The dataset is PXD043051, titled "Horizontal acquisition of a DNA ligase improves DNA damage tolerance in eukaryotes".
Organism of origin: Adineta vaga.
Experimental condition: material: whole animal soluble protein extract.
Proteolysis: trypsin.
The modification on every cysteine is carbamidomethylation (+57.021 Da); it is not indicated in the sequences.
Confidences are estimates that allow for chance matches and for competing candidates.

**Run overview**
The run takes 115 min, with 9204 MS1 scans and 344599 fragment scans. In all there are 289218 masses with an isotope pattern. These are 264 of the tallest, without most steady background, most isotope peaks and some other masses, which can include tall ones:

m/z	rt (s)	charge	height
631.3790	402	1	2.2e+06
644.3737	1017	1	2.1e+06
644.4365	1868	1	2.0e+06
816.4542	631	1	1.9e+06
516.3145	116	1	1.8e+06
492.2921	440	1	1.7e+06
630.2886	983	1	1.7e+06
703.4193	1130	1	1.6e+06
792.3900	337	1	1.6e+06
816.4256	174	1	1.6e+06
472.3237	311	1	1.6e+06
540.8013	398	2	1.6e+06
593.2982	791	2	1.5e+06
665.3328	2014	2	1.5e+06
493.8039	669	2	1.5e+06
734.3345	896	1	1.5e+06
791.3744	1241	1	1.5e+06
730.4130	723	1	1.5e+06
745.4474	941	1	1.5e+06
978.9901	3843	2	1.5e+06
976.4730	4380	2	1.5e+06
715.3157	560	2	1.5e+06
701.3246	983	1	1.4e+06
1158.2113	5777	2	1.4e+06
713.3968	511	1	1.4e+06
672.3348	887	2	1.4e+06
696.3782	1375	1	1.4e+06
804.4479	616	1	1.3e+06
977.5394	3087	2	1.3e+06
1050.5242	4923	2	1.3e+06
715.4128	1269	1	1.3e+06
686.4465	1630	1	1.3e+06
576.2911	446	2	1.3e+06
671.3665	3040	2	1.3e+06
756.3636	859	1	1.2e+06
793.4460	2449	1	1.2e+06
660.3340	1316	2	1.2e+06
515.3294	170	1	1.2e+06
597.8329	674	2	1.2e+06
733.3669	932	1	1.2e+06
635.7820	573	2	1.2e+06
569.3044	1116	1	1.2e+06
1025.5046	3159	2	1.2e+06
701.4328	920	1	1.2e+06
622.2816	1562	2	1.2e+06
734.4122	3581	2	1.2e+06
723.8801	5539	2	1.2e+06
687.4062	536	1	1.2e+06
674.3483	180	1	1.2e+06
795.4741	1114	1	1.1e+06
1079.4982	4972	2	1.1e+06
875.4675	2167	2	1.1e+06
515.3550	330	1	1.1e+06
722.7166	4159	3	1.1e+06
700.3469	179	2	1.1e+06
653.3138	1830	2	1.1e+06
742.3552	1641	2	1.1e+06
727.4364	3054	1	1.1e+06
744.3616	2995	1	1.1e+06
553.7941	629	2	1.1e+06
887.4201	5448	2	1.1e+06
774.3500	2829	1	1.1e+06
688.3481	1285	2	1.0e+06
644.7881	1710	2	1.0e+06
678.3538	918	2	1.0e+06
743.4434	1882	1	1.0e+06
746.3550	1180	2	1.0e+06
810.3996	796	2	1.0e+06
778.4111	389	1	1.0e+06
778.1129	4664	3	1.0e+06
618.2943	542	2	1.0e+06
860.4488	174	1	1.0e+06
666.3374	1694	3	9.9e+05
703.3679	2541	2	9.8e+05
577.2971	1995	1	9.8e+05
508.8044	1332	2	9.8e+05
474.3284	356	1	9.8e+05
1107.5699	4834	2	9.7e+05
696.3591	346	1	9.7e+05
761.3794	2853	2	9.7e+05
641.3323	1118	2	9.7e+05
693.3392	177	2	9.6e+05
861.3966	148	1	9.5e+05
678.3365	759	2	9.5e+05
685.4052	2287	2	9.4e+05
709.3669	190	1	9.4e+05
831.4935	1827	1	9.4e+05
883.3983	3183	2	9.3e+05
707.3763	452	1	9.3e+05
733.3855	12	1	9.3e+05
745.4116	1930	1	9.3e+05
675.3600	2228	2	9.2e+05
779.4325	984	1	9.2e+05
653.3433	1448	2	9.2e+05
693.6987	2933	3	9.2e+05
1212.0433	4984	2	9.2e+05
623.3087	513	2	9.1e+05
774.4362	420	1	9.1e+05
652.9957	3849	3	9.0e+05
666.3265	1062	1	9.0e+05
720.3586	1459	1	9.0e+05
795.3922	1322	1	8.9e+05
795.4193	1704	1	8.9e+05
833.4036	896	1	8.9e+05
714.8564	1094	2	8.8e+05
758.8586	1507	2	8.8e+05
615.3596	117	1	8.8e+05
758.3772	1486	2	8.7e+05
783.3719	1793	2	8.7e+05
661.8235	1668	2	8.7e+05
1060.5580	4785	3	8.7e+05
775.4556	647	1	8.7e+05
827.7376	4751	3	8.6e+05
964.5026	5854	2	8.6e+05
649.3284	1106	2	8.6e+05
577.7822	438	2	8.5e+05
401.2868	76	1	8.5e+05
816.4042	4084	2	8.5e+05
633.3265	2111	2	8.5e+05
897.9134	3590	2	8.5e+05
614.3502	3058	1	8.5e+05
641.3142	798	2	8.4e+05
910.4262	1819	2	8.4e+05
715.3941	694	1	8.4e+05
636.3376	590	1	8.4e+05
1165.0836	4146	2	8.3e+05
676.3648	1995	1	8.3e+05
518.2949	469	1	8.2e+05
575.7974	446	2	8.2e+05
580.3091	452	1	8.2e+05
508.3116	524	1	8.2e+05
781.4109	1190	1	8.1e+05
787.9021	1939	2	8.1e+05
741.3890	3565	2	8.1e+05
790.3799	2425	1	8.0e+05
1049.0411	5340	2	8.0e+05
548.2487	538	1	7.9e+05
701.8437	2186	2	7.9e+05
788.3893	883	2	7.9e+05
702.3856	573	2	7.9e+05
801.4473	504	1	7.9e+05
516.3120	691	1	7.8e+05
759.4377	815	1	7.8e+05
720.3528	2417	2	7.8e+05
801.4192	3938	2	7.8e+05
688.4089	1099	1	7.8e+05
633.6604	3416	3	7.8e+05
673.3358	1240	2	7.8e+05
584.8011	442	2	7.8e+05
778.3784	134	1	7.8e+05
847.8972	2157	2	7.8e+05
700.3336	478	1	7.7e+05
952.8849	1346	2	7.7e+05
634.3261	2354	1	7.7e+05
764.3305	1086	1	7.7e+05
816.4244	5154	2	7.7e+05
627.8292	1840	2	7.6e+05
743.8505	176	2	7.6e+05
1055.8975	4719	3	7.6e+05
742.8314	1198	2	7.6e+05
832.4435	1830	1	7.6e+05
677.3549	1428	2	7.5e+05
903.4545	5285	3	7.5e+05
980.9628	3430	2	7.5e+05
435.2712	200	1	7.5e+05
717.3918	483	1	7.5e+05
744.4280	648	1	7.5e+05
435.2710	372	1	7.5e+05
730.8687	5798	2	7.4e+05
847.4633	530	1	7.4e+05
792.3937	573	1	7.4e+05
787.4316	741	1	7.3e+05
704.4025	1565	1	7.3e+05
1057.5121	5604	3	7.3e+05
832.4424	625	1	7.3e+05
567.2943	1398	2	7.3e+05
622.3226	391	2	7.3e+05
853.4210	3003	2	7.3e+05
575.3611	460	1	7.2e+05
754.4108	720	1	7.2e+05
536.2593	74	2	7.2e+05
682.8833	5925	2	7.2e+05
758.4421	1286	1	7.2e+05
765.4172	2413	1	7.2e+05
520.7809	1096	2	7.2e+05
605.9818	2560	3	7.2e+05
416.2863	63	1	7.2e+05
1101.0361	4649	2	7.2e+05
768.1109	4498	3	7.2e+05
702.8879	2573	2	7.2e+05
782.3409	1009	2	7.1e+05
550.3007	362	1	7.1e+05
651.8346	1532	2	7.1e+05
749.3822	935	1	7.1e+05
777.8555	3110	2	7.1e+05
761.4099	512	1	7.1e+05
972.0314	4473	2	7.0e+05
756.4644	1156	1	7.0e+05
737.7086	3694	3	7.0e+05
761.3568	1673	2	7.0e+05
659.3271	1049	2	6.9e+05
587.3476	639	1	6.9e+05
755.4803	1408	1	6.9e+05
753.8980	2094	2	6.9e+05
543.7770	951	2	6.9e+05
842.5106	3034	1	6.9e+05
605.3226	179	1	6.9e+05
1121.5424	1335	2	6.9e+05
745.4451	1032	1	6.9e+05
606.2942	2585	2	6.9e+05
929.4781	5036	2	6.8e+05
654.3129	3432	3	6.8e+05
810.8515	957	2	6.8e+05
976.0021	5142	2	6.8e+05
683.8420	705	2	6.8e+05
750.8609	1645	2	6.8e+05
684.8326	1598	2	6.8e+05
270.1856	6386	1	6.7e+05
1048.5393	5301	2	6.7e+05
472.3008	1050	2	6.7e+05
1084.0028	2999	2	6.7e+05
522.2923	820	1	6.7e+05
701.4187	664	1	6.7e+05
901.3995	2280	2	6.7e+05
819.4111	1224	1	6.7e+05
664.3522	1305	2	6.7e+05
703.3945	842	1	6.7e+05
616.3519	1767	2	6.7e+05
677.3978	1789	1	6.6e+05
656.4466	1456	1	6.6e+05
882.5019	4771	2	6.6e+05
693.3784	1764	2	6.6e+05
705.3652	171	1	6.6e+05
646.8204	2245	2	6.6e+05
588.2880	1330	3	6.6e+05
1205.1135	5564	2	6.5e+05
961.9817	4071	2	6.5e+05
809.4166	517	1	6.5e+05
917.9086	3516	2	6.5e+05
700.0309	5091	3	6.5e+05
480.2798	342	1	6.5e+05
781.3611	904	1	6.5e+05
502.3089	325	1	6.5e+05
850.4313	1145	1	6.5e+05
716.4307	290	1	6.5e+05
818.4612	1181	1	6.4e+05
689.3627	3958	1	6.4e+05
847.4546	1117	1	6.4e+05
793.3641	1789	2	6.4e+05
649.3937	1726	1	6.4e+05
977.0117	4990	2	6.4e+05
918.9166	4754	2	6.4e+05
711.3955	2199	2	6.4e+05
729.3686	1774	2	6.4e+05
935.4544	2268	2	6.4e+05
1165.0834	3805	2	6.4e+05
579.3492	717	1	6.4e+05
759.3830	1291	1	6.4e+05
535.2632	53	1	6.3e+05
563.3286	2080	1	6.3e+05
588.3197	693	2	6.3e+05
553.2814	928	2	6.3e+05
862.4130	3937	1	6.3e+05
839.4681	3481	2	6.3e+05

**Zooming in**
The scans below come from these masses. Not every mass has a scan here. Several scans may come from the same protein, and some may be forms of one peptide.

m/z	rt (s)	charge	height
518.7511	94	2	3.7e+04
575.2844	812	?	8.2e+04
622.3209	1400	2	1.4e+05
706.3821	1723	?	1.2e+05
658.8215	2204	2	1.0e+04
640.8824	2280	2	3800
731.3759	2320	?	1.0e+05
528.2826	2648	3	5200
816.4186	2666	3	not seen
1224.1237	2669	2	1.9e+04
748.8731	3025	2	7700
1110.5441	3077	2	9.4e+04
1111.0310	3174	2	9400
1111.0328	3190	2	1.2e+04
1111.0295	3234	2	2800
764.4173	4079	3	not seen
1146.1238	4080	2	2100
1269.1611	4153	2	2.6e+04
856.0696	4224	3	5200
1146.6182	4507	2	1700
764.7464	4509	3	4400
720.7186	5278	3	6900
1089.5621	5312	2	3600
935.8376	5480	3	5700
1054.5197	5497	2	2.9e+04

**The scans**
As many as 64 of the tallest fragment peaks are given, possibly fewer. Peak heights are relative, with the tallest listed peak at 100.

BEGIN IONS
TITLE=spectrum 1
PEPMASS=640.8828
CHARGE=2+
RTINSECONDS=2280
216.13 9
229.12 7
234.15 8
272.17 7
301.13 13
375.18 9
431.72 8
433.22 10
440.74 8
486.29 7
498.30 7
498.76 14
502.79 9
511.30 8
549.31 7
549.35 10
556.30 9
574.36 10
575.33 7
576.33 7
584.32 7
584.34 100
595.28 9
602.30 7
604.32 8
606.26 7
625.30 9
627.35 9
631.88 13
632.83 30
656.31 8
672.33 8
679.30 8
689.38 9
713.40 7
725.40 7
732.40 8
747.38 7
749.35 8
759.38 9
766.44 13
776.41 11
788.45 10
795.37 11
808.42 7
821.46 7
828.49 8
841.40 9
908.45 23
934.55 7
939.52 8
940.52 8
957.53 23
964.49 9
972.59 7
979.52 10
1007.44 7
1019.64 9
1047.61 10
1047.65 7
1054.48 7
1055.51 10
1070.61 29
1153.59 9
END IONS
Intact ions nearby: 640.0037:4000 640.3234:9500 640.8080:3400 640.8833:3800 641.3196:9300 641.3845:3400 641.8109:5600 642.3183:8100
Putative peptide: LPIEDRPLISK
P(correct): 99%
Annotation:
  584.34 y10^2+
  1070.61 y9
  957.53 y8
  631.88 precursor-H2O^2+
  1047.61 b9
  216.13 y2-H2O
  234.15 y2
  939.52 y8-H2O
  940.52 y8-NH3
  828.49 y7
  934.55 b8
  575.33 y10-H2O^2+
  821.46 b7

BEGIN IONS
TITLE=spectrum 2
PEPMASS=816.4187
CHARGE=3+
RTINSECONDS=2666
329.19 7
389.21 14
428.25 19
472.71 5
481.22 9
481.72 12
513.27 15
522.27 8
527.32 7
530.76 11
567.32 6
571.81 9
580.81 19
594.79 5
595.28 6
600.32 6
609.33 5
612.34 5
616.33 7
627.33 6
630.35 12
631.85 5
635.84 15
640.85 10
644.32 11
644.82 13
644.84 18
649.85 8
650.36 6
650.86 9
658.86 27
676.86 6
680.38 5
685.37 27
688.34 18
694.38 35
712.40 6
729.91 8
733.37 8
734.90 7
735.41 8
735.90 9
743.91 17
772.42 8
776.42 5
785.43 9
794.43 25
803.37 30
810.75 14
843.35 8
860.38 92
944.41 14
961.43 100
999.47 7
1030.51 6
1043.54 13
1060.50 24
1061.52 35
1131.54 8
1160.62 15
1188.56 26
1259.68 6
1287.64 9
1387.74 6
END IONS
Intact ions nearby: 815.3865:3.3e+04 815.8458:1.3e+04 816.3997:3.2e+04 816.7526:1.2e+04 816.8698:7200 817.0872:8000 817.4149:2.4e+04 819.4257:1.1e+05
Putative peptide: VKEAVSSATSTVVGAVTGDNNANQK
P(correct): 99%
Annotation:
  961.43 y9
  860.38 y8
  694.38 b15^2+
  803.37 y7
  685.37 b15-H2O^2+
  658.86 b14^2+
  1188.56 y12
  794.43 b17^2+
  1060.50 y10
  580.81 b12^2+
  428.25 b4
  688.34 y6
  743.91 b16^2+
  1160.62 b12
  810.75 precursor-NH3^3+
  944.41 y9-NH3
  389.21 y3
  1043.54 b11-H2O
  644.82 y13^2+ 13C
  630.35 b13^2+
  530.76 y10^2+
  644.32 y13^2+
  785.43 b17-H2O^2+
  481.22 y9^2+
  571.81 b12-H2O^2+
  1287.64 y13
  735.41 b16-H2O^2+ 13C
  1131.54 y11
  649.85 b14-H2O^2+
  522.27 b11-H2O^2+
  843.35 y8-NH3
  772.42 b8
  527.32 b5
  329.19 KEA internal
  734.90 b16-H2O^2+
  1259.68 b13
  1387.74 b15
  595.28 y12^2+ 13C
  472.71 y9-NH3^2+
  594.79 y12^2+

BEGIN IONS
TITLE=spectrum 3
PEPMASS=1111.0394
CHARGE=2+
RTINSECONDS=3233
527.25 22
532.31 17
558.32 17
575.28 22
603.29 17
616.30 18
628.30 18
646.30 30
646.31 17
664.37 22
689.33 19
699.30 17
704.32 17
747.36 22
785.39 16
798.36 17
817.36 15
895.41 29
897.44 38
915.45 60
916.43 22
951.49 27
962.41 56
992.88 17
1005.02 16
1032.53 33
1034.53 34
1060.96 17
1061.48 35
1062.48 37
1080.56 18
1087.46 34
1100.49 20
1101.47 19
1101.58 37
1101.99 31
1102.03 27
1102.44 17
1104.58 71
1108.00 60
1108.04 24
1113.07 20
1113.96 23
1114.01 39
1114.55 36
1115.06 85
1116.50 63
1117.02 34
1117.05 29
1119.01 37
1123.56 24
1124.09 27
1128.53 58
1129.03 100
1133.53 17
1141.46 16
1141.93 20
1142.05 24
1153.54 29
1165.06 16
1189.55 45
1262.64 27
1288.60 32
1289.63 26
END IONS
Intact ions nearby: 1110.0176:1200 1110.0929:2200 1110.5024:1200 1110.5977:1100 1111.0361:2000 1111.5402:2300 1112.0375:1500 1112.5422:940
Putative peptide: EAVSSATSTVVGAVTGDNN[Deamidated]ANQK
P(correct): 40%
Close rivals: EAVSSATSTVVGAVTGDNNAN[Deamidated]QK, 10%; EAVSSATSTVVGAVTGDN[Deamidated]NANQK, 10%; EAVSSATSTVVGAVTGDNNANQ[Deamidated]K, 5%
Too few site-determining ions to place the modification firmly.
Annotation (first sequence):
  915.45 b10-H2O
  962.41 y9
  1189.55 y12
  1062.48 y10 13C
  1061.48 y10
  1032.53 b11
  1288.60 y13
  646.30 b7
  1102.03 precursor-H2O^2+
  527.25 b6-H2O
  575.28 y5
  689.33 y6
  628.30 b7-H2O

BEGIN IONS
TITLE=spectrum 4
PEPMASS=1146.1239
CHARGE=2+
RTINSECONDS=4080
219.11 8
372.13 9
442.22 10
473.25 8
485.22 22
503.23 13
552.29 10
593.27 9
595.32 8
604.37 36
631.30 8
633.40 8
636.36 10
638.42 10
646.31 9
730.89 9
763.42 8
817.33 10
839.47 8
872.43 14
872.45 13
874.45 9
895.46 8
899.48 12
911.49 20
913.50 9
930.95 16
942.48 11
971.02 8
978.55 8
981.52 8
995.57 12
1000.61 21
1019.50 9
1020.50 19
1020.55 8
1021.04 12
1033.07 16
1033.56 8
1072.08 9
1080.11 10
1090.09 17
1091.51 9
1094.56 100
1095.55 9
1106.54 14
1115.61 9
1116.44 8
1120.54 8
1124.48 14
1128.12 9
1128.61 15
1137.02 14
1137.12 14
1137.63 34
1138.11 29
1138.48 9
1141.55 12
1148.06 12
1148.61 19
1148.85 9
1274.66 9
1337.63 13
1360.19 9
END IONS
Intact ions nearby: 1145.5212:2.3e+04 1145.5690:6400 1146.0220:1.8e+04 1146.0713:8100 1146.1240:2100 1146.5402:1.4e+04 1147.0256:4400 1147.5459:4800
Putative peptide: INGSMIQQFSGKPVSIIGTVSK
P(correct): 90%
Annotation:
  604.37 y6
  1137.63 precursor-NH3^2+
  485.22 b5-H2O
  1000.61 y10
  1137.12 precursor-H2O^2+
  1106.54 b10
  872.43 b8
  503.23 b5
  1021.04 b20-NH3^2+
  1019.50 b9
  971.02 b19-H2O^2+
  1020.55 b20-H2O^2+

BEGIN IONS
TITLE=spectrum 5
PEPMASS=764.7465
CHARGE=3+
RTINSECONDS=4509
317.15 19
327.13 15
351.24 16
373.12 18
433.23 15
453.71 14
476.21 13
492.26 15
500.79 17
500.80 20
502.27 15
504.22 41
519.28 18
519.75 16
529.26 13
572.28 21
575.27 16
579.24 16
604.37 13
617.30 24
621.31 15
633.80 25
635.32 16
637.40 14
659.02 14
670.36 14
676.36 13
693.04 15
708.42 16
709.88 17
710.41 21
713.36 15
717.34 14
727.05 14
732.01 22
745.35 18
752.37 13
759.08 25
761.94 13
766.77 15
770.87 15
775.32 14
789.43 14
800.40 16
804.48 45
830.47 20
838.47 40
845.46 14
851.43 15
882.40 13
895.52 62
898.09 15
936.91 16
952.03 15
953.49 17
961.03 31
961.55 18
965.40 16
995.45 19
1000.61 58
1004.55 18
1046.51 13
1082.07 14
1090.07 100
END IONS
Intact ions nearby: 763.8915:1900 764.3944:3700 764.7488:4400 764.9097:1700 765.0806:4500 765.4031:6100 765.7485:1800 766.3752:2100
Compared with scan 4, this peptide measures about 0.98 Da heavier. The peaks in common include scan 4's y6 and y10. Moved by the same mass: that scan's b5 to 504.22.
Putative peptide: IN[Deamidated]GSMIQQFSGKPVSIIGTVSK
P(correct): 85%
Annotation:
  1090.07 y21^2+
  1000.61 y10
  804.48 y8
  504.22 b5
  838.47 y16^2+
  759.08 precursor-NH3^3+
  617.30 b6
  710.41 y14^2+
  500.80 y10^2+
  745.35 b7
  952.03 y18-NH3^2+
  727.05 y21^3+
  476.21 a5
  604.37 y6

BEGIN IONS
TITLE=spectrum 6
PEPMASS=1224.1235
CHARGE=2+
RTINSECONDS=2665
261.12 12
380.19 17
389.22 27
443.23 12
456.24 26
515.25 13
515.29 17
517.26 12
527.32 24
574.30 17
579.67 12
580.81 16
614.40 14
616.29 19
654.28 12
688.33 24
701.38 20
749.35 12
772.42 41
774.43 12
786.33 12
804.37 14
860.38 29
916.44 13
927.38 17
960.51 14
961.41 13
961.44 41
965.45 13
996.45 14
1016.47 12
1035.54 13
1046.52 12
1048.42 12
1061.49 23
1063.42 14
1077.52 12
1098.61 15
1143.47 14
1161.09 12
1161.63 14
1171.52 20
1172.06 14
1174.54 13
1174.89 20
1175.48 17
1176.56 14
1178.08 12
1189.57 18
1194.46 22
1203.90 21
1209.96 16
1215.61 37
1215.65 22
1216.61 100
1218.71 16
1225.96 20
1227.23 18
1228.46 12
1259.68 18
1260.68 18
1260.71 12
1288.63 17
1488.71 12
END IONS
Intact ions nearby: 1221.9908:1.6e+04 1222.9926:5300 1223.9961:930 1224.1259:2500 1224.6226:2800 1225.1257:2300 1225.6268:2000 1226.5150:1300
Same neutral mass as scan 2, at another charge and at about the same time. Recurring here: that scan's b5, b8, b12^2+, b13, y3, y6, y8 and y9.
Putative peptide: VKEAVSSATSTVVGAVTGDNNANQK
P(correct): 90%
Annotation:
  961.44 y9
  772.42 b8
  1215.61 precursor-NH3^2+
  860.38 y8
  389.22 y3
  688.33 y6
  527.32 b5
  701.38 b7
  1171.52 y12-NH3
  1260.68 b13 13C
  1259.68 b13
  574.30 y5
  580.81 b12^2+
  960.51 b10
  786.33 y7-NH3

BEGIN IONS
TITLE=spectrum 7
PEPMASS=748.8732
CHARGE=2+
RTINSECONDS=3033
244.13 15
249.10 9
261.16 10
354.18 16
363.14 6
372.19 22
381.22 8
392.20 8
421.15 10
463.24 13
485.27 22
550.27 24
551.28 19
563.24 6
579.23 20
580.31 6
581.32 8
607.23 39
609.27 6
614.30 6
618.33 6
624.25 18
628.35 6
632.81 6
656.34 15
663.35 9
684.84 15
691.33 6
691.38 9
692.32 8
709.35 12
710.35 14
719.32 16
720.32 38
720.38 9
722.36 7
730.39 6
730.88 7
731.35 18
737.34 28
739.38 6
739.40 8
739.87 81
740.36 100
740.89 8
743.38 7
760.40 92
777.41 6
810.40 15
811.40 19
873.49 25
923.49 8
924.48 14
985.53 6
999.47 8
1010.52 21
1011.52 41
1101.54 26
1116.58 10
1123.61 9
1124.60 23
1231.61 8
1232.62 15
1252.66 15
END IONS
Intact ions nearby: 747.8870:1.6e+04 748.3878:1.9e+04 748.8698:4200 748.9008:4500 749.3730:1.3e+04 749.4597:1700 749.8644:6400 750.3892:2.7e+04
Putative peptide: QHN[Deamidated]GWLPLSAMNK
P(correct): 99%
Annotation:
  740.36 precursor-NH3^2+
  760.40 y7
  739.87 precursor-H2O^2+
  607.23 b5-NH3
  720.32 b6-NH3
  737.34 b6
  873.49 y8
  550.27 y5
  372.19 y7-NH3^2+
  624.25 b5
  719.32 b6-H2O
  244.13 y2-NH3
  684.84 y12^2+
  463.24 y4
  1116.58 y10
  421.15 b4-NH3
  261.16 y2
  663.35 y6
  249.10 b2-NH3
  1231.61 y11
  392.20 y3
  743.38 y7-NH3
  363.14 b3-H2O
  614.30 PLSAMN internal

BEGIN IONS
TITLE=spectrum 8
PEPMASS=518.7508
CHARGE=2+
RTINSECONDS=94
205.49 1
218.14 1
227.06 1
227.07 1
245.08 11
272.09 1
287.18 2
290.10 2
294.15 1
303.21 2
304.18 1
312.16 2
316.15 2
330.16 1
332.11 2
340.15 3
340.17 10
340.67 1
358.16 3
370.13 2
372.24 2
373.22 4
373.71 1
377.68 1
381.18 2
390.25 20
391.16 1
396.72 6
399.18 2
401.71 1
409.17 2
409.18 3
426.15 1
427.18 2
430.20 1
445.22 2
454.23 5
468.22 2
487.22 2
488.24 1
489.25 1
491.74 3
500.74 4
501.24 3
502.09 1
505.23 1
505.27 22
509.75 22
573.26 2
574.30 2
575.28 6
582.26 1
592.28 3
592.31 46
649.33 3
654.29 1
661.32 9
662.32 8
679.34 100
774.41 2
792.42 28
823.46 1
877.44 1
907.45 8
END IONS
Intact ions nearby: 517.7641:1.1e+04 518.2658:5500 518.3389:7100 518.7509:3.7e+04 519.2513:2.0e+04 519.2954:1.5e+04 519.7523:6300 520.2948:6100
Putative peptide: EDLSSDSKR
P(correct): 99%
Annotation:
  679.34 y6
  592.31 y5
  792.42 y7
  505.27 y4
  509.75 precursor-H2O^2+
  390.25 y3
  245.08 b2
  340.17 y6^2+
  661.32 y6-H2O
  662.32 y6-NH3
  907.45 y8
  396.72 y7^2+
  575.28 y5-NH3
  454.23 y8^2+
  373.22 y3-NH3
  340.15 b3-H2O
  358.16 b3
  445.22 y8-H2O^2+
  574.30 y5-H2O
  427.18 b4-H2O
  303.21 y2
  372.24 y3-H2O
  774.41 y7-H2O
  330.16 a3
  227.06 b2-H2O
  488.24 y4-NH3

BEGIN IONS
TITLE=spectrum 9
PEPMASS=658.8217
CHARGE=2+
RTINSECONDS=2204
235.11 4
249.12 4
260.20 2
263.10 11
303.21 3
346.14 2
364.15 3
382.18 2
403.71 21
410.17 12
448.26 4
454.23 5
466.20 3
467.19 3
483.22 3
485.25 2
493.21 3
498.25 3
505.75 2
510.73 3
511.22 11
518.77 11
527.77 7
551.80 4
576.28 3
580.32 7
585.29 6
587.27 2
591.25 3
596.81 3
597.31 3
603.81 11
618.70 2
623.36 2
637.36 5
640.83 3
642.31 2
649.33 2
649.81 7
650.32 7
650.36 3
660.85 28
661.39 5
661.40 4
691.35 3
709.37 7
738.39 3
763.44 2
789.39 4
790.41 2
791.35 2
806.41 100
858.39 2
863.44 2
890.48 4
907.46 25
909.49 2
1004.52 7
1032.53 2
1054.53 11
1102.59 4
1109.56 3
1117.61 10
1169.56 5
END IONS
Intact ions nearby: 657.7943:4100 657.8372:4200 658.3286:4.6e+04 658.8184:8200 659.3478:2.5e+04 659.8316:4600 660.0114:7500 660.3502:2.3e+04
Putative peptide: FDFTPENYKR
P(correct): 99%
Annotation:
  806.41 y6
  907.46 y7
  403.71 y6^2+
  410.17 b3
  511.22 b4
  518.77 y8-H2O^2+
  1054.53 y8
  263.10 b2
  650.32 precursor-H2O^2+ 13C
  649.81 precursor-H2O^2+
  580.32 y4
  709.37 y5
  527.77 y8^2+
  585.29 y9^2+
  1169.56 y9
  454.23 y7^2+
  789.39 y6-NH3
  235.11 a2
  249.12 FT internal
  493.21 b4-H2O
  691.35 y5-H2O
  576.28 y9-H2O^2+
  483.22 a4
  303.21 y2
  364.15 DFT internal
  382.18 a3

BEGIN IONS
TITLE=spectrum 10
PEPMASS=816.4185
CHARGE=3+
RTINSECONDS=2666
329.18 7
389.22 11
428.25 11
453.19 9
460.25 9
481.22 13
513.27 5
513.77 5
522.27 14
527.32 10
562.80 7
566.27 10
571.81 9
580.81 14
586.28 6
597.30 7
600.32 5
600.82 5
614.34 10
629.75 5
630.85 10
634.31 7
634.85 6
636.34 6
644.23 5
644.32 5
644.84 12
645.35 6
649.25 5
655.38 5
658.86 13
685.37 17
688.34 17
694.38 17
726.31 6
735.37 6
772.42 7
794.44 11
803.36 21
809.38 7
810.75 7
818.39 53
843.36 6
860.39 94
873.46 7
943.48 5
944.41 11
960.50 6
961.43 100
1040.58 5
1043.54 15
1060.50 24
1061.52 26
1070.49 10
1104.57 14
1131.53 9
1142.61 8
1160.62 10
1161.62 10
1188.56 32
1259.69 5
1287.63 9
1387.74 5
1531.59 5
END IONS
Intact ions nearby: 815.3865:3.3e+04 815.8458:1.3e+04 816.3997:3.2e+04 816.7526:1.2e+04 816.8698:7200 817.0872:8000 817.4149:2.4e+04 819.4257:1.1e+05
The same precursor as scan 2 and at about the same time. Shared peaks include that scan's y8, y9, y9^2+, y10, y11, y12, y13 and y13^2+.
Putative peptide: VKEAVSSATSTVVGAVTGDNNANQK
P(correct): 99%
Annotation:
  961.43 y9
  860.39 y8
  1188.56 y12
  1060.50 y10
  803.36 y7
  694.38 b15^2+
  685.37 b15-H2O^2+
  688.34 y6
  1043.54 b11-H2O
  580.81 b12^2+
  522.27 b11-H2O^2+
  658.86 b14^2+
  481.22 y9^2+
  794.44 b17^2+
  389.22 y3
  944.41 y9-NH3
  428.25 b4
  1161.62 b12 13C
  566.27 y11^2+
  527.32 b5
  614.34 b6
  1160.62 b12
  1287.63 y13
  571.81 b12-H2O^2+
  1131.53 y11
  460.25 y4
  1142.61 b12-H2O
  772.42 b8
  873.46 b9
  810.75 precursor-NH3^3+
  329.18 KEA internal
  960.50 b10
  735.37 y15-H2O^2+
  843.36 y8-NH3
  644.32 y13^2+
  1259.69 b13
  1387.74 b15
  943.48 b10-NH3

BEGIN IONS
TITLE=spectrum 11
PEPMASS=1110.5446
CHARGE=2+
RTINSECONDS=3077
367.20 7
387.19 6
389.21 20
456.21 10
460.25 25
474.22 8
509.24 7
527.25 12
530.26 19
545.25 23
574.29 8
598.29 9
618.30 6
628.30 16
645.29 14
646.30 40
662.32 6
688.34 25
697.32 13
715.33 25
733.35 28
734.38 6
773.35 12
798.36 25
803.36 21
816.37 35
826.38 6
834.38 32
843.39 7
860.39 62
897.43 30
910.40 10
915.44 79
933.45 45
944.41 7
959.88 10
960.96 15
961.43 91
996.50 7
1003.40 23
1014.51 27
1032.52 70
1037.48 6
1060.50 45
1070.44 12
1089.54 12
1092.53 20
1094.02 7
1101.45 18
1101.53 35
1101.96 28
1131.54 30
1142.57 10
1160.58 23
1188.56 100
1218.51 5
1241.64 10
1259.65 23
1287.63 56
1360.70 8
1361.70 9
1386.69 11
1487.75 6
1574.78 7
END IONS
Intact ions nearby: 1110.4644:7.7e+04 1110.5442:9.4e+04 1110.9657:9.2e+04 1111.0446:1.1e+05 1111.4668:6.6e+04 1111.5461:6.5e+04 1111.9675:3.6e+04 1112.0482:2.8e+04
Compared with scan 6, the neutral mass is about 227.16 Da lighter. The peaks in common include scan 6's y3, y5, y6, y8 and y9. Shifted by that mass: scan 6's b7 to 474.22 (b5 here), b8 to 545.25 (b6 here), b10 to 733.35 (b8 here), b13 to 1032.52 (b11 here).
Putative peptide: EAVSSATSTVVGAVTGDNNANQK
P(correct): 99%
Annotation:
  1188.56 y12
  961.43 y9
  915.44 b10-H2O
  1032.52 b11
  860.39 y8
  1287.63 y13
  933.45 b10
  1060.50 y10
  646.30 b7
  816.37 b9-H2O
  1101.53 precursor-H2O^2+
  834.38 b9
  1131.54 y11
  733.35 b8
  1014.51 b11-H2O
  460.25 y4
  715.33 b8-H2O
  688.34 y6
  1259.65 b14
  545.25 b6
  1160.58 b13
  803.36 y7
  389.21 y3
  628.30 b7-H2O
  960.96 y20^2+
  1089.54 b12
  527.25 b6-H2O
  1386.69 y14
  1142.57 b13-H2O
  456.21 b5-H2O
  1241.64 b14-H2O
  1361.70 b15 13C
  574.29 y5
  1360.70 b15
  474.22 b5
  1574.78 y16
  944.41 y9-NH3
  1487.75 y15
  387.19 b4

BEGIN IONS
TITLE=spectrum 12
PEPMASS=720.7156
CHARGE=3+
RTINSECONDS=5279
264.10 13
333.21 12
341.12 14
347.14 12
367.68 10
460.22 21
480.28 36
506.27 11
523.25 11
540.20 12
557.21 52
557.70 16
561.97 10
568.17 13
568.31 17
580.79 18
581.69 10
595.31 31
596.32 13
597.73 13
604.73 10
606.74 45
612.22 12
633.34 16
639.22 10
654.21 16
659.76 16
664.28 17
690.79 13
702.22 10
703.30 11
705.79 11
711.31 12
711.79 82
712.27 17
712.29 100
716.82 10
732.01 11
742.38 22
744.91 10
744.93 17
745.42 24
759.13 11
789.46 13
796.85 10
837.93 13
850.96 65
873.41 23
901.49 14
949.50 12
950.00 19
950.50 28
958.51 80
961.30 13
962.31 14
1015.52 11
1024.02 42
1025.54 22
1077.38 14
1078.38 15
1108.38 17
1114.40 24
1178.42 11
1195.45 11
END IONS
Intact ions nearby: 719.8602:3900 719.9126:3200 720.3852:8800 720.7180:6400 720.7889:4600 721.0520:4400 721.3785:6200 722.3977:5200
Putative peptide: IMNTPDILQYMGLIERPR
P(correct): 90%
Annotation:
  958.51 y16^2+
  850.96 y14^2+
  1024.02 y17^2+
  950.50 y16-NH3^2+ 13C
  745.42 y12^2+ 13C
  460.22 b4
  950.00 y16-NH3^2+
  744.93 y12^2+
  901.49 y15^2+
  949.50 y16-H2O^2+
  347.14 MNT internal
  1015.52 y17-NH3^2+

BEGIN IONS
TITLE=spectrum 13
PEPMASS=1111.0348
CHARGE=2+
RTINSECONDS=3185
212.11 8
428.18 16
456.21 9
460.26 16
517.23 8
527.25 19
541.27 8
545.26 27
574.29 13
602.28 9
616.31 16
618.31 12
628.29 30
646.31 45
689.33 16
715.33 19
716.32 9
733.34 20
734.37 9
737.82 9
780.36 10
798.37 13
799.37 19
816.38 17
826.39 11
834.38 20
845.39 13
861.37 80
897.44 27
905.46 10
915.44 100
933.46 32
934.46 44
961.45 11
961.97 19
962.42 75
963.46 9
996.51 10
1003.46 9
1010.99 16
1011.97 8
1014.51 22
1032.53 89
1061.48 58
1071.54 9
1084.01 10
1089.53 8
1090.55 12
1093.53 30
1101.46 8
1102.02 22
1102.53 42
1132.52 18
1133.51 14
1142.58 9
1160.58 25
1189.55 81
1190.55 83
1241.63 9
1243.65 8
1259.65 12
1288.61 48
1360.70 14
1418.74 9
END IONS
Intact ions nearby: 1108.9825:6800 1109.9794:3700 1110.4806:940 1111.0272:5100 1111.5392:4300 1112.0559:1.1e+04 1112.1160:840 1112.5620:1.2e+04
Against scan 11, the neutral mass is about 0.98 Da heavier. The peaks in common include that scan's b10, b11, b12, b13, b14, b15, y4 and y5. Moved by the same mass: that scan's y6 to 689.33, y8 to 861.37, y9 to 962.42, y10 to 1061.48, y11 to 1132.52.
Putative peptide: EAVSSATSTVVGAVTGDN[Deamidated]NANQK
P(correct): 85%
Close rivals: EAVSSATSTVVGAVTGDNN[Deamidated]ANQK, 15%
Too few site-determining ions to place the modification firmly.
Annotation (first sequence):
  915.44 b10-H2O
  1032.53 b11
  1190.55 y12 13C
  1189.55 y12
  861.37 y8
  962.42 y9
  1061.48 y10
  1288.61 y13
  646.31 b7
  1102.53 precursor-NH3^2+
  933.46 b10
  628.29 b7-H2O
  545.26 b6
  1160.58 b13
  1014.51 b11-H2O
  1102.02 precursor-H2O^2+
  733.34 b8
  834.38 b9
  715.33 b8-H2O
  527.25 b6-H2O
  1132.52 y11
  816.38 b9-H2O
  460.26 y4
  1010.99 y21^2+
  689.33 y6
  1360.70 b15
  574.29 y5
  1259.65 b14
  618.31 a7
  961.45 y20^2+
  905.46 a10
  456.21 b5-H2O
  1142.58 b13-H2O
  1071.54 b12-H2O
  1241.63 b14-H2O
  1089.53 b12

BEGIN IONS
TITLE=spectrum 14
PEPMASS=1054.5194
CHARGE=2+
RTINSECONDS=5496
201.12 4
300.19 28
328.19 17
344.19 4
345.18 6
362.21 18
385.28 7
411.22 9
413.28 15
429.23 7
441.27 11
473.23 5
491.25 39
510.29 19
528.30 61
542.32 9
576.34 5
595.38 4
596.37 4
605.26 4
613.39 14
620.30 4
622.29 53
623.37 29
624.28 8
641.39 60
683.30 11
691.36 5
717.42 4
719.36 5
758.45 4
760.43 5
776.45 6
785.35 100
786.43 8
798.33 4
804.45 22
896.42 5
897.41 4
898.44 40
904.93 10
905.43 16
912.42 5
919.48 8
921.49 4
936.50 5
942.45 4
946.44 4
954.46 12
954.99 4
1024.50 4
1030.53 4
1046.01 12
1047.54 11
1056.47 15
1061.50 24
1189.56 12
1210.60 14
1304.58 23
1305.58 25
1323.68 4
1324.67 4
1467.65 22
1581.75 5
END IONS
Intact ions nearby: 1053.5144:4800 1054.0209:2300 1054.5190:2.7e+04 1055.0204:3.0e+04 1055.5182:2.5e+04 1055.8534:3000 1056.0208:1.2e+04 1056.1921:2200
Putative peptide: unidentified

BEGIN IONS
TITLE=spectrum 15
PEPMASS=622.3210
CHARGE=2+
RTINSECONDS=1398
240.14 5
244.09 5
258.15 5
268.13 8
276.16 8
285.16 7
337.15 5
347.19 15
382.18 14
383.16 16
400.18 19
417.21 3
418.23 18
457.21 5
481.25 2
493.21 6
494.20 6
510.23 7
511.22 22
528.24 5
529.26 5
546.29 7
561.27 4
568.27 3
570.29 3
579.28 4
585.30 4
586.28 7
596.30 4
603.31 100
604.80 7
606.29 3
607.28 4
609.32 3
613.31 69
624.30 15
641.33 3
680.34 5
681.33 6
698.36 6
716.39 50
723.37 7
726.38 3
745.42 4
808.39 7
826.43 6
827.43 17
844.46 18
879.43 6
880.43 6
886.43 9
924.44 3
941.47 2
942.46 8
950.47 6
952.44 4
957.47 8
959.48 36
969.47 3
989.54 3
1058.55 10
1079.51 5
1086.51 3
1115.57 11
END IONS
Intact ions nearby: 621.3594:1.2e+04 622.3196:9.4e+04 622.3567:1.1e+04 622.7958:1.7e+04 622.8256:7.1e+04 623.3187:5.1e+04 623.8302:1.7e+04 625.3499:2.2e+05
Putative peptide: QGVDQLGQAAEK
P(correct): 99%
Annotation:
  603.31 y6
  613.31 precursor-H2O^2+
  716.39 y7
  959.48 y9
  511.22 b5-NH3
  400.18 b4
  418.23 y4
  844.46 y8
  827.43 y8-NH3
  383.16 b4-NH3
  347.19 y3
  624.30 b6-NH3
  382.18 b4-H2O
  1115.57 y11
  1058.55 y10
  268.13 b3-NH3
  942.46 y9-NH3
  276.16 y2
  586.28 y6-NH3
  546.29 y5
  285.16 b3
  510.23 b5-H2O
  808.39 b8-H2O
  879.43 b9-H2O
  681.33 b7-NH3
  950.47 b10-H2O
  529.26 y5-NH3
  258.15 y2-H2O
  244.09 DQ internal
  1079.51 b11-H2O
  680.34 b7-H2O
  528.24 b5
  585.30 y6-H2O
  641.33 b6
  941.47 y9-H2O
Probable co-eluting peptide: ASEAYNYVAEK (2+, m/z 622.80): y5 609.32, y6 723.37, y7 886.43, y8 957.47, y9 1086.51

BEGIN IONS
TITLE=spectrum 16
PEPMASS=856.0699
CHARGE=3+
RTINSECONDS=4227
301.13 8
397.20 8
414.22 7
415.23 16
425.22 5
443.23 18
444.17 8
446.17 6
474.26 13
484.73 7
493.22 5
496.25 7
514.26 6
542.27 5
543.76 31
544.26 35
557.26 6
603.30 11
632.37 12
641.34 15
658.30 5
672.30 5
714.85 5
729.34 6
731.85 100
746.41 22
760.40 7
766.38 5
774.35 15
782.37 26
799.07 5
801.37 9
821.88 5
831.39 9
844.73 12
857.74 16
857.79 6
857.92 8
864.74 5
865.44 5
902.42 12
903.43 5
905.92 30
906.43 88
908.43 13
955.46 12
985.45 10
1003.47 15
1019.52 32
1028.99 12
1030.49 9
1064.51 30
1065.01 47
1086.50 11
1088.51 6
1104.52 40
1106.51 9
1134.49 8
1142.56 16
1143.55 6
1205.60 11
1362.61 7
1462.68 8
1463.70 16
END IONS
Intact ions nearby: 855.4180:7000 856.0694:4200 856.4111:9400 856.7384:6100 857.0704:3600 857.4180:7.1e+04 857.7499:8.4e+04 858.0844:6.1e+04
Putative peptide: YHIQVCTTTPCWLCNSDGILK
P(correct): 99%
Annotation:
  731.85 y12^2+
  906.43 y8
  1104.52 b9
  544.26 b9-H2O^2+ 13C
  1019.52 y9
  543.76 b9-H2O^2+
  782.37 y13^2+
  746.41 y7
  1003.47 b8
  641.34 b5
  774.35 b12^2+
  632.37 y6
  902.42 b7
  603.30 y10^2+
  1086.50 b9-H2O
  1205.60 y10
  985.45 b8-H2O
  801.37 b6
  1462.68 y12
  301.13 b2
  444.17 PCW internal
  414.22 b3
  557.26 PCWL internal
  672.30 b11-H2O^2+
  821.88 b13-H2O^2+
  542.27 b4

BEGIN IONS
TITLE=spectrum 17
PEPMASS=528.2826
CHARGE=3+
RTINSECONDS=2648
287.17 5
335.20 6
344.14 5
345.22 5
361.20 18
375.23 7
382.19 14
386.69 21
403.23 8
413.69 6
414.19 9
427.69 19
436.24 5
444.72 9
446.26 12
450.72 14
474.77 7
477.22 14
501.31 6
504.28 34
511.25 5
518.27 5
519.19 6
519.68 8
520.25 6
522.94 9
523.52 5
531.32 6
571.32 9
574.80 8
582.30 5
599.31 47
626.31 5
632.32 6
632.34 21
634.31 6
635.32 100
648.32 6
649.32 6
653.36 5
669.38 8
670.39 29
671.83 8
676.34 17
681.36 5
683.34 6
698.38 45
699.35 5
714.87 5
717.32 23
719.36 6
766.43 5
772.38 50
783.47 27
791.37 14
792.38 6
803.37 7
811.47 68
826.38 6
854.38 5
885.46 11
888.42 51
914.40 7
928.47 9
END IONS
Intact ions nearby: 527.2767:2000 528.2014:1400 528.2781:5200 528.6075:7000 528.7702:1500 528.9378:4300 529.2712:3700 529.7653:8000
Putative peptide: RIEEAVLHMESLR
P(correct): 99%
Annotation:
  635.32 y5
  811.47 b7
  772.38 y6
  599.31 b5
  698.38 b6
  504.28 y4
  670.39 a6
  783.47 a7
  386.69 y6^2+
  382.19 LHM internal
  885.46 y7
  571.32 a5
  474.77 b8^2+
  648.32 b11^2+
  511.25 b4-NH3
  681.36 b6-NH3
Probable co-eluting peptide: DRVWCHVWIGEK (3+, m/z 528.93): y4 446.26, y5 632.34, b5 717.32, b6 854.38

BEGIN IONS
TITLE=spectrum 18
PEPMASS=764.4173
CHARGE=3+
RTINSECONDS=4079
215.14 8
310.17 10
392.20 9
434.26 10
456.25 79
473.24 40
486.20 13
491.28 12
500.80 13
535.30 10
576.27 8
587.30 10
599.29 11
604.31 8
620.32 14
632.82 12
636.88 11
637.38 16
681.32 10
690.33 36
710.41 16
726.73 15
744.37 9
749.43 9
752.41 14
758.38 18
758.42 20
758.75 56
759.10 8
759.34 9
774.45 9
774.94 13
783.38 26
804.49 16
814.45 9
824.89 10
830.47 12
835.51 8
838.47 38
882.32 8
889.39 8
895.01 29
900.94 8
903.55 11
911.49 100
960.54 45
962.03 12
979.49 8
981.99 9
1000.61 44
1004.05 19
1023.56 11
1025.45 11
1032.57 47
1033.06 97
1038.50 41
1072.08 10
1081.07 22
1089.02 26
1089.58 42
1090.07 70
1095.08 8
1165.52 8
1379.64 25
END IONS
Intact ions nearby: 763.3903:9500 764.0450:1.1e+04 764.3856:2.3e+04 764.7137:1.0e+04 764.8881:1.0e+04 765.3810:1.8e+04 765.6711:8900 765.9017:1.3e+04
Compared with scan 5, this peptide measures about 0.99 Da lighter. Shared peaks include scan 5's y8, y10, y10^2+, y14^2+ and y16^2+. Moved by the same mass, divided by the ion's charge: that scan's b7 to 744.37, y21^2+ to 1089.58, y21^3+ to 726.73.
Putative peptide: INGSMIQQFSGKPVSIIGTVSK
P(correct): 99%
Annotation:
  1033.06 y20^2+ 13C
  758.75 precursor-NH3^3+
  1032.57 y20^2+
  960.54 y18^2+
  1000.61 y10
  1089.58 y21^2+
  838.47 y16^2+
  895.01 y17^2+
  1081.07 y21-NH3^2+
  758.42 precursor-H2O^3+
  1004.05 y19^2+
  637.38 y13^2+ 13C
  804.49 y8
  710.41 y14^2+
  726.73 y21^3+
  774.94 y15^2+ 13C
  500.80 y10^2+
  486.20 b5-NH3
  491.28 y5
  636.88 y13^2+
  903.55 y9
  1023.56 y20-H2O^2+
  599.29 b6-NH3
  434.26 y4
  744.37 b7
  774.45 y15^2+

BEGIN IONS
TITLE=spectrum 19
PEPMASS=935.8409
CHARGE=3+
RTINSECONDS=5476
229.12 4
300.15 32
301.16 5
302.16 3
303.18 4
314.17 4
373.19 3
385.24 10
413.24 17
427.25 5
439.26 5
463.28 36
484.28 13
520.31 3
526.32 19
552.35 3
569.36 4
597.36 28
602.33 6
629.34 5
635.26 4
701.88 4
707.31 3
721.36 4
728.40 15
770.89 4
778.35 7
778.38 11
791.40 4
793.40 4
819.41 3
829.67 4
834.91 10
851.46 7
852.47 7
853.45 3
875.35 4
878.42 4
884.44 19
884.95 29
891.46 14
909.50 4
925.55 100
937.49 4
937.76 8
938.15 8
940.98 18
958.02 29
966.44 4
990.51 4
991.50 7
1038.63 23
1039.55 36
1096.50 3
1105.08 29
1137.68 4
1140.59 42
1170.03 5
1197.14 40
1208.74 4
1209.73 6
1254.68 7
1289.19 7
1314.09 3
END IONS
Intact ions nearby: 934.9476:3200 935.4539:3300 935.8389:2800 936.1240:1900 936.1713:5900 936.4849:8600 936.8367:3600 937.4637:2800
Putative peptide: VEAIIAMYPEGHQSAAVIPLLDLAQR
P(correct): 99%
Annotation:
  925.55 y8
  1140.59 y21^2+
  1197.14 y22^2+
  463.28 y8^2+
  1039.55 y19^2+
  300.15 b3
  958.02 y18^2+
  1105.08 y20^2+
  884.95 b17^2+ 13C
  597.36 b6
  1038.63 y9
  526.32 b5
  884.44 b17^2+
  940.98 b18^2+
  413.24 b4
  728.40 b7
  891.46 b8
  834.91 b16^2+
  385.24 a4
  1289.19 y24^2+
  602.33 y5
  427.25 EAII internal
  909.50 y17^2+
  229.12 b2
  314.17 EAI internal
  303.18 y2
  569.36 a6
  1208.74 y11

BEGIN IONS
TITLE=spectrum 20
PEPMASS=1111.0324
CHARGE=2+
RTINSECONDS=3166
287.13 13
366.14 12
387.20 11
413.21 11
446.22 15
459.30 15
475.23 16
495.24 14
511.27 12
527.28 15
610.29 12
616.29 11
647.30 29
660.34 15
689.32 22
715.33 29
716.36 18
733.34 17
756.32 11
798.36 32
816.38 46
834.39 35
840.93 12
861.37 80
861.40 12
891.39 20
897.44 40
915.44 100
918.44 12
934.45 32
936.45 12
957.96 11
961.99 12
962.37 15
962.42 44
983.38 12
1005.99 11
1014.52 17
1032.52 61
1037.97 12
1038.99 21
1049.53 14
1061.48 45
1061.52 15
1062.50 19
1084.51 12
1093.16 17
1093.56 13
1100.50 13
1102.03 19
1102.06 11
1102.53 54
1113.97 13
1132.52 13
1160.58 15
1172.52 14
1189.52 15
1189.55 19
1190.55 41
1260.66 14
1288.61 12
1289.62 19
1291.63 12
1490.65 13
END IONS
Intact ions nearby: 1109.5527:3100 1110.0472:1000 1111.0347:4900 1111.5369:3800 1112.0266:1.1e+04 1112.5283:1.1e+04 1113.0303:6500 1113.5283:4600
Same neutral mass and time as scan 13, whose b13, y6, y8, y9, y10, y11, y12 and y13 recur. So it is probably the same peptide, although on its own this scan gives no match.
Putative peptide: no confident match

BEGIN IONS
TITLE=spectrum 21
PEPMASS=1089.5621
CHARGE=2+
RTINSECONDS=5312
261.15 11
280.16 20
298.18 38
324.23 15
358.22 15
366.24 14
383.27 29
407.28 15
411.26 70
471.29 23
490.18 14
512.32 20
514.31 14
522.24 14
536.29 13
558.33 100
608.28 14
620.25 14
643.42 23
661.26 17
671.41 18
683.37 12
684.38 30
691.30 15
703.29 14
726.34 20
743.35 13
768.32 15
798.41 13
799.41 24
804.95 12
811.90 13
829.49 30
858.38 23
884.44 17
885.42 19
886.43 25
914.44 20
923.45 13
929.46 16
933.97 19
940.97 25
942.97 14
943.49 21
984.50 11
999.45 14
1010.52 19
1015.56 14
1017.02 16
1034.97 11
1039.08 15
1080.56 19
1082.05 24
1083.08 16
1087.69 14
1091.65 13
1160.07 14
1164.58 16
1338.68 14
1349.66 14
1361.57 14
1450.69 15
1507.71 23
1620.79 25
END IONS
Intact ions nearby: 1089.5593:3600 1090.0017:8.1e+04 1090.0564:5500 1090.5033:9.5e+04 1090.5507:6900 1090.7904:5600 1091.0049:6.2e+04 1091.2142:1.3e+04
Putative peptide: SPIIFIGTGEHIDDFELFK
P(correct): 75%
Annotation:
  558.33 b5
  411.26 b4
  298.18 b3
  829.49 b8
  383.27 a4
  940.97 y16^2+
  1620.79 y14
  886.43 b16^2+
  643.42 a6
  471.29 PIIF internal
  1507.71 y13
  280.16 b3-H2O
  933.97 b17-H2O^2+
  1080.56 precursor-H2O^2+
  671.41 b6
  884.44 y15^2+
  1450.69 y12
  324.23 PII internal
  1015.56 b10
  942.97 b17^2+
  1349.66 y11
  798.41 y6
  683.37 y5

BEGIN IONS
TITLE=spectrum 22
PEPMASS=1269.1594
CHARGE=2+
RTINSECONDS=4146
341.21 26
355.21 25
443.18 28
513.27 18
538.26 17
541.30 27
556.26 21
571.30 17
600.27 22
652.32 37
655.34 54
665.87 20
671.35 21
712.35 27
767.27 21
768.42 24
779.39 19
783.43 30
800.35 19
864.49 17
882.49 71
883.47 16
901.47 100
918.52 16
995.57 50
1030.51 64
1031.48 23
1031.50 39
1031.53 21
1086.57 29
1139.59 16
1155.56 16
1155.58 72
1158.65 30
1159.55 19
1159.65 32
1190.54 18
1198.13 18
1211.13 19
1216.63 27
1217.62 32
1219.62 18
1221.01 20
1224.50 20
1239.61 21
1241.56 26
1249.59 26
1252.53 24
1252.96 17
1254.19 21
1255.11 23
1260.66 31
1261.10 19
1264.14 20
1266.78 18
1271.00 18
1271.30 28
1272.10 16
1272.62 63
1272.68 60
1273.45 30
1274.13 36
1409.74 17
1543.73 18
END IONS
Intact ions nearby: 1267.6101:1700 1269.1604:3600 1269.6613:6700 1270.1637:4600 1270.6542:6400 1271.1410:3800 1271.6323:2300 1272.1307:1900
Putative peptide: none found

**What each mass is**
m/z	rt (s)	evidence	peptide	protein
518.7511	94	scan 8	EDLSSDSKR	a variant or close relative of Uncharacterized protein (A0A814B329)
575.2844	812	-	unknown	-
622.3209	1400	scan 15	QGVDQLGQAAEK	Uncharacterized protein (A0A814B329)
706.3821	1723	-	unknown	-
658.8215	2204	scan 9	FDFTPENYKR	Uncharacterized protein (A0A815BIF0)
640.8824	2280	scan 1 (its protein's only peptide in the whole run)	LPIEDRPLISK	Uncharacterized protein (A0A814R6Q7) (rests on one peptide)
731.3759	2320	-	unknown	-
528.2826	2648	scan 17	RIEEAVLHMESLR	BK channel (A0A814ERR8)
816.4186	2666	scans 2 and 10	VKEAVSSATSTVVGAVTGDNNANQK	Uncharacterized protein (A0A814B329)
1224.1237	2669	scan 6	VKEAVSSATSTVVGAVTGDNNANQK	Uncharacterized protein (A0A814B329)
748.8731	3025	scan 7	QHN[Deamidated]GWLPLSAMNK	Uncharacterized protein (A0A815BIF0)
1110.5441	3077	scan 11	EAVSSATSTVVGAVTGDNNANQK	Uncharacterized protein (A0A814B329)
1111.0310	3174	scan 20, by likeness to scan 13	EAVSSATSTVVGAVTGDN[Deamidated]NANQK (site uncertain)	Uncharacterized protein (A0A814B329)
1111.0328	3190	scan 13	EAVSSATSTVVGAVTGDN[Deamidated]NANQK (site uncertain)	Uncharacterized protein (A0A814B329)
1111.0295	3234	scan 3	EAVSSATSTVVGAVTGDNN[Deamidated]ANQK (only a guess)	Uncharacterized protein (A0A814B329), if the peptide is right
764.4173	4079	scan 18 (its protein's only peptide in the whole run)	INGSMIQQFSGKPVSIIGTVSK	Replication factor A protein 3 (A0A814I151) (rests on one peptide)
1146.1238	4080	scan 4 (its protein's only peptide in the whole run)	INGSMIQQFSGKPVSIIGTVSK	Replication factor A protein 3 (A0A814I151) (rests on one peptide)
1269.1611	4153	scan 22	unknown	-
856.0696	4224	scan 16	YHIQVCTTTPCWLCNSDGILK	Uncharacterized protein (A0A815BIF0)
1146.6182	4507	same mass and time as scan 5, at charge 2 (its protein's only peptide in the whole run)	IN[Deamidated]GSMIQQFSGKPVSIIGTVSK	Replication factor A protein 3 (A0A814I151) (rests on one peptide)
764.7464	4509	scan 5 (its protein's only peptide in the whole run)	IN[Deamidated]GSMIQQFSGKPVSIIGTVSK	Replication factor A protein 3 (A0A814I151) (rests on one peptide)
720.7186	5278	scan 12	IMNTPDILQYMGLIERPR	BK channel (A0A814ERR8)
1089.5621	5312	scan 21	SPIIFIGTGEHIDDFELFK (uncertain)	-
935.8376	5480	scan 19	VEAIIAMYPEGHQSAAVIPLLDLAQR	a variant or close relative of Uncharacterized protein (A0A815BIF0)
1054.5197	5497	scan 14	unknown	-

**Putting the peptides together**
- Scans 2, 6, 8, 10, 11, 13 and 15: 4 peptides of Uncharacterized protein (BJG266_LOCUS4202, A0A814B329, Adineta steineri) or of its close relatives. Scan 3 may belong here too.
- Scans 7, 9, 16 and 19: 4 peptides of Uncharacterized protein (EDS130_LOCUS17184, A0A815BIF0, Adineta ricciae) or of its close relatives.
- Scans 12 and 17: 2 peptides of BK channel (IZO911_LOCUS16044, A0A814ERR8, Adineta steineri). These scans cover residues 223-240 and 735-747 of its 1137 residues.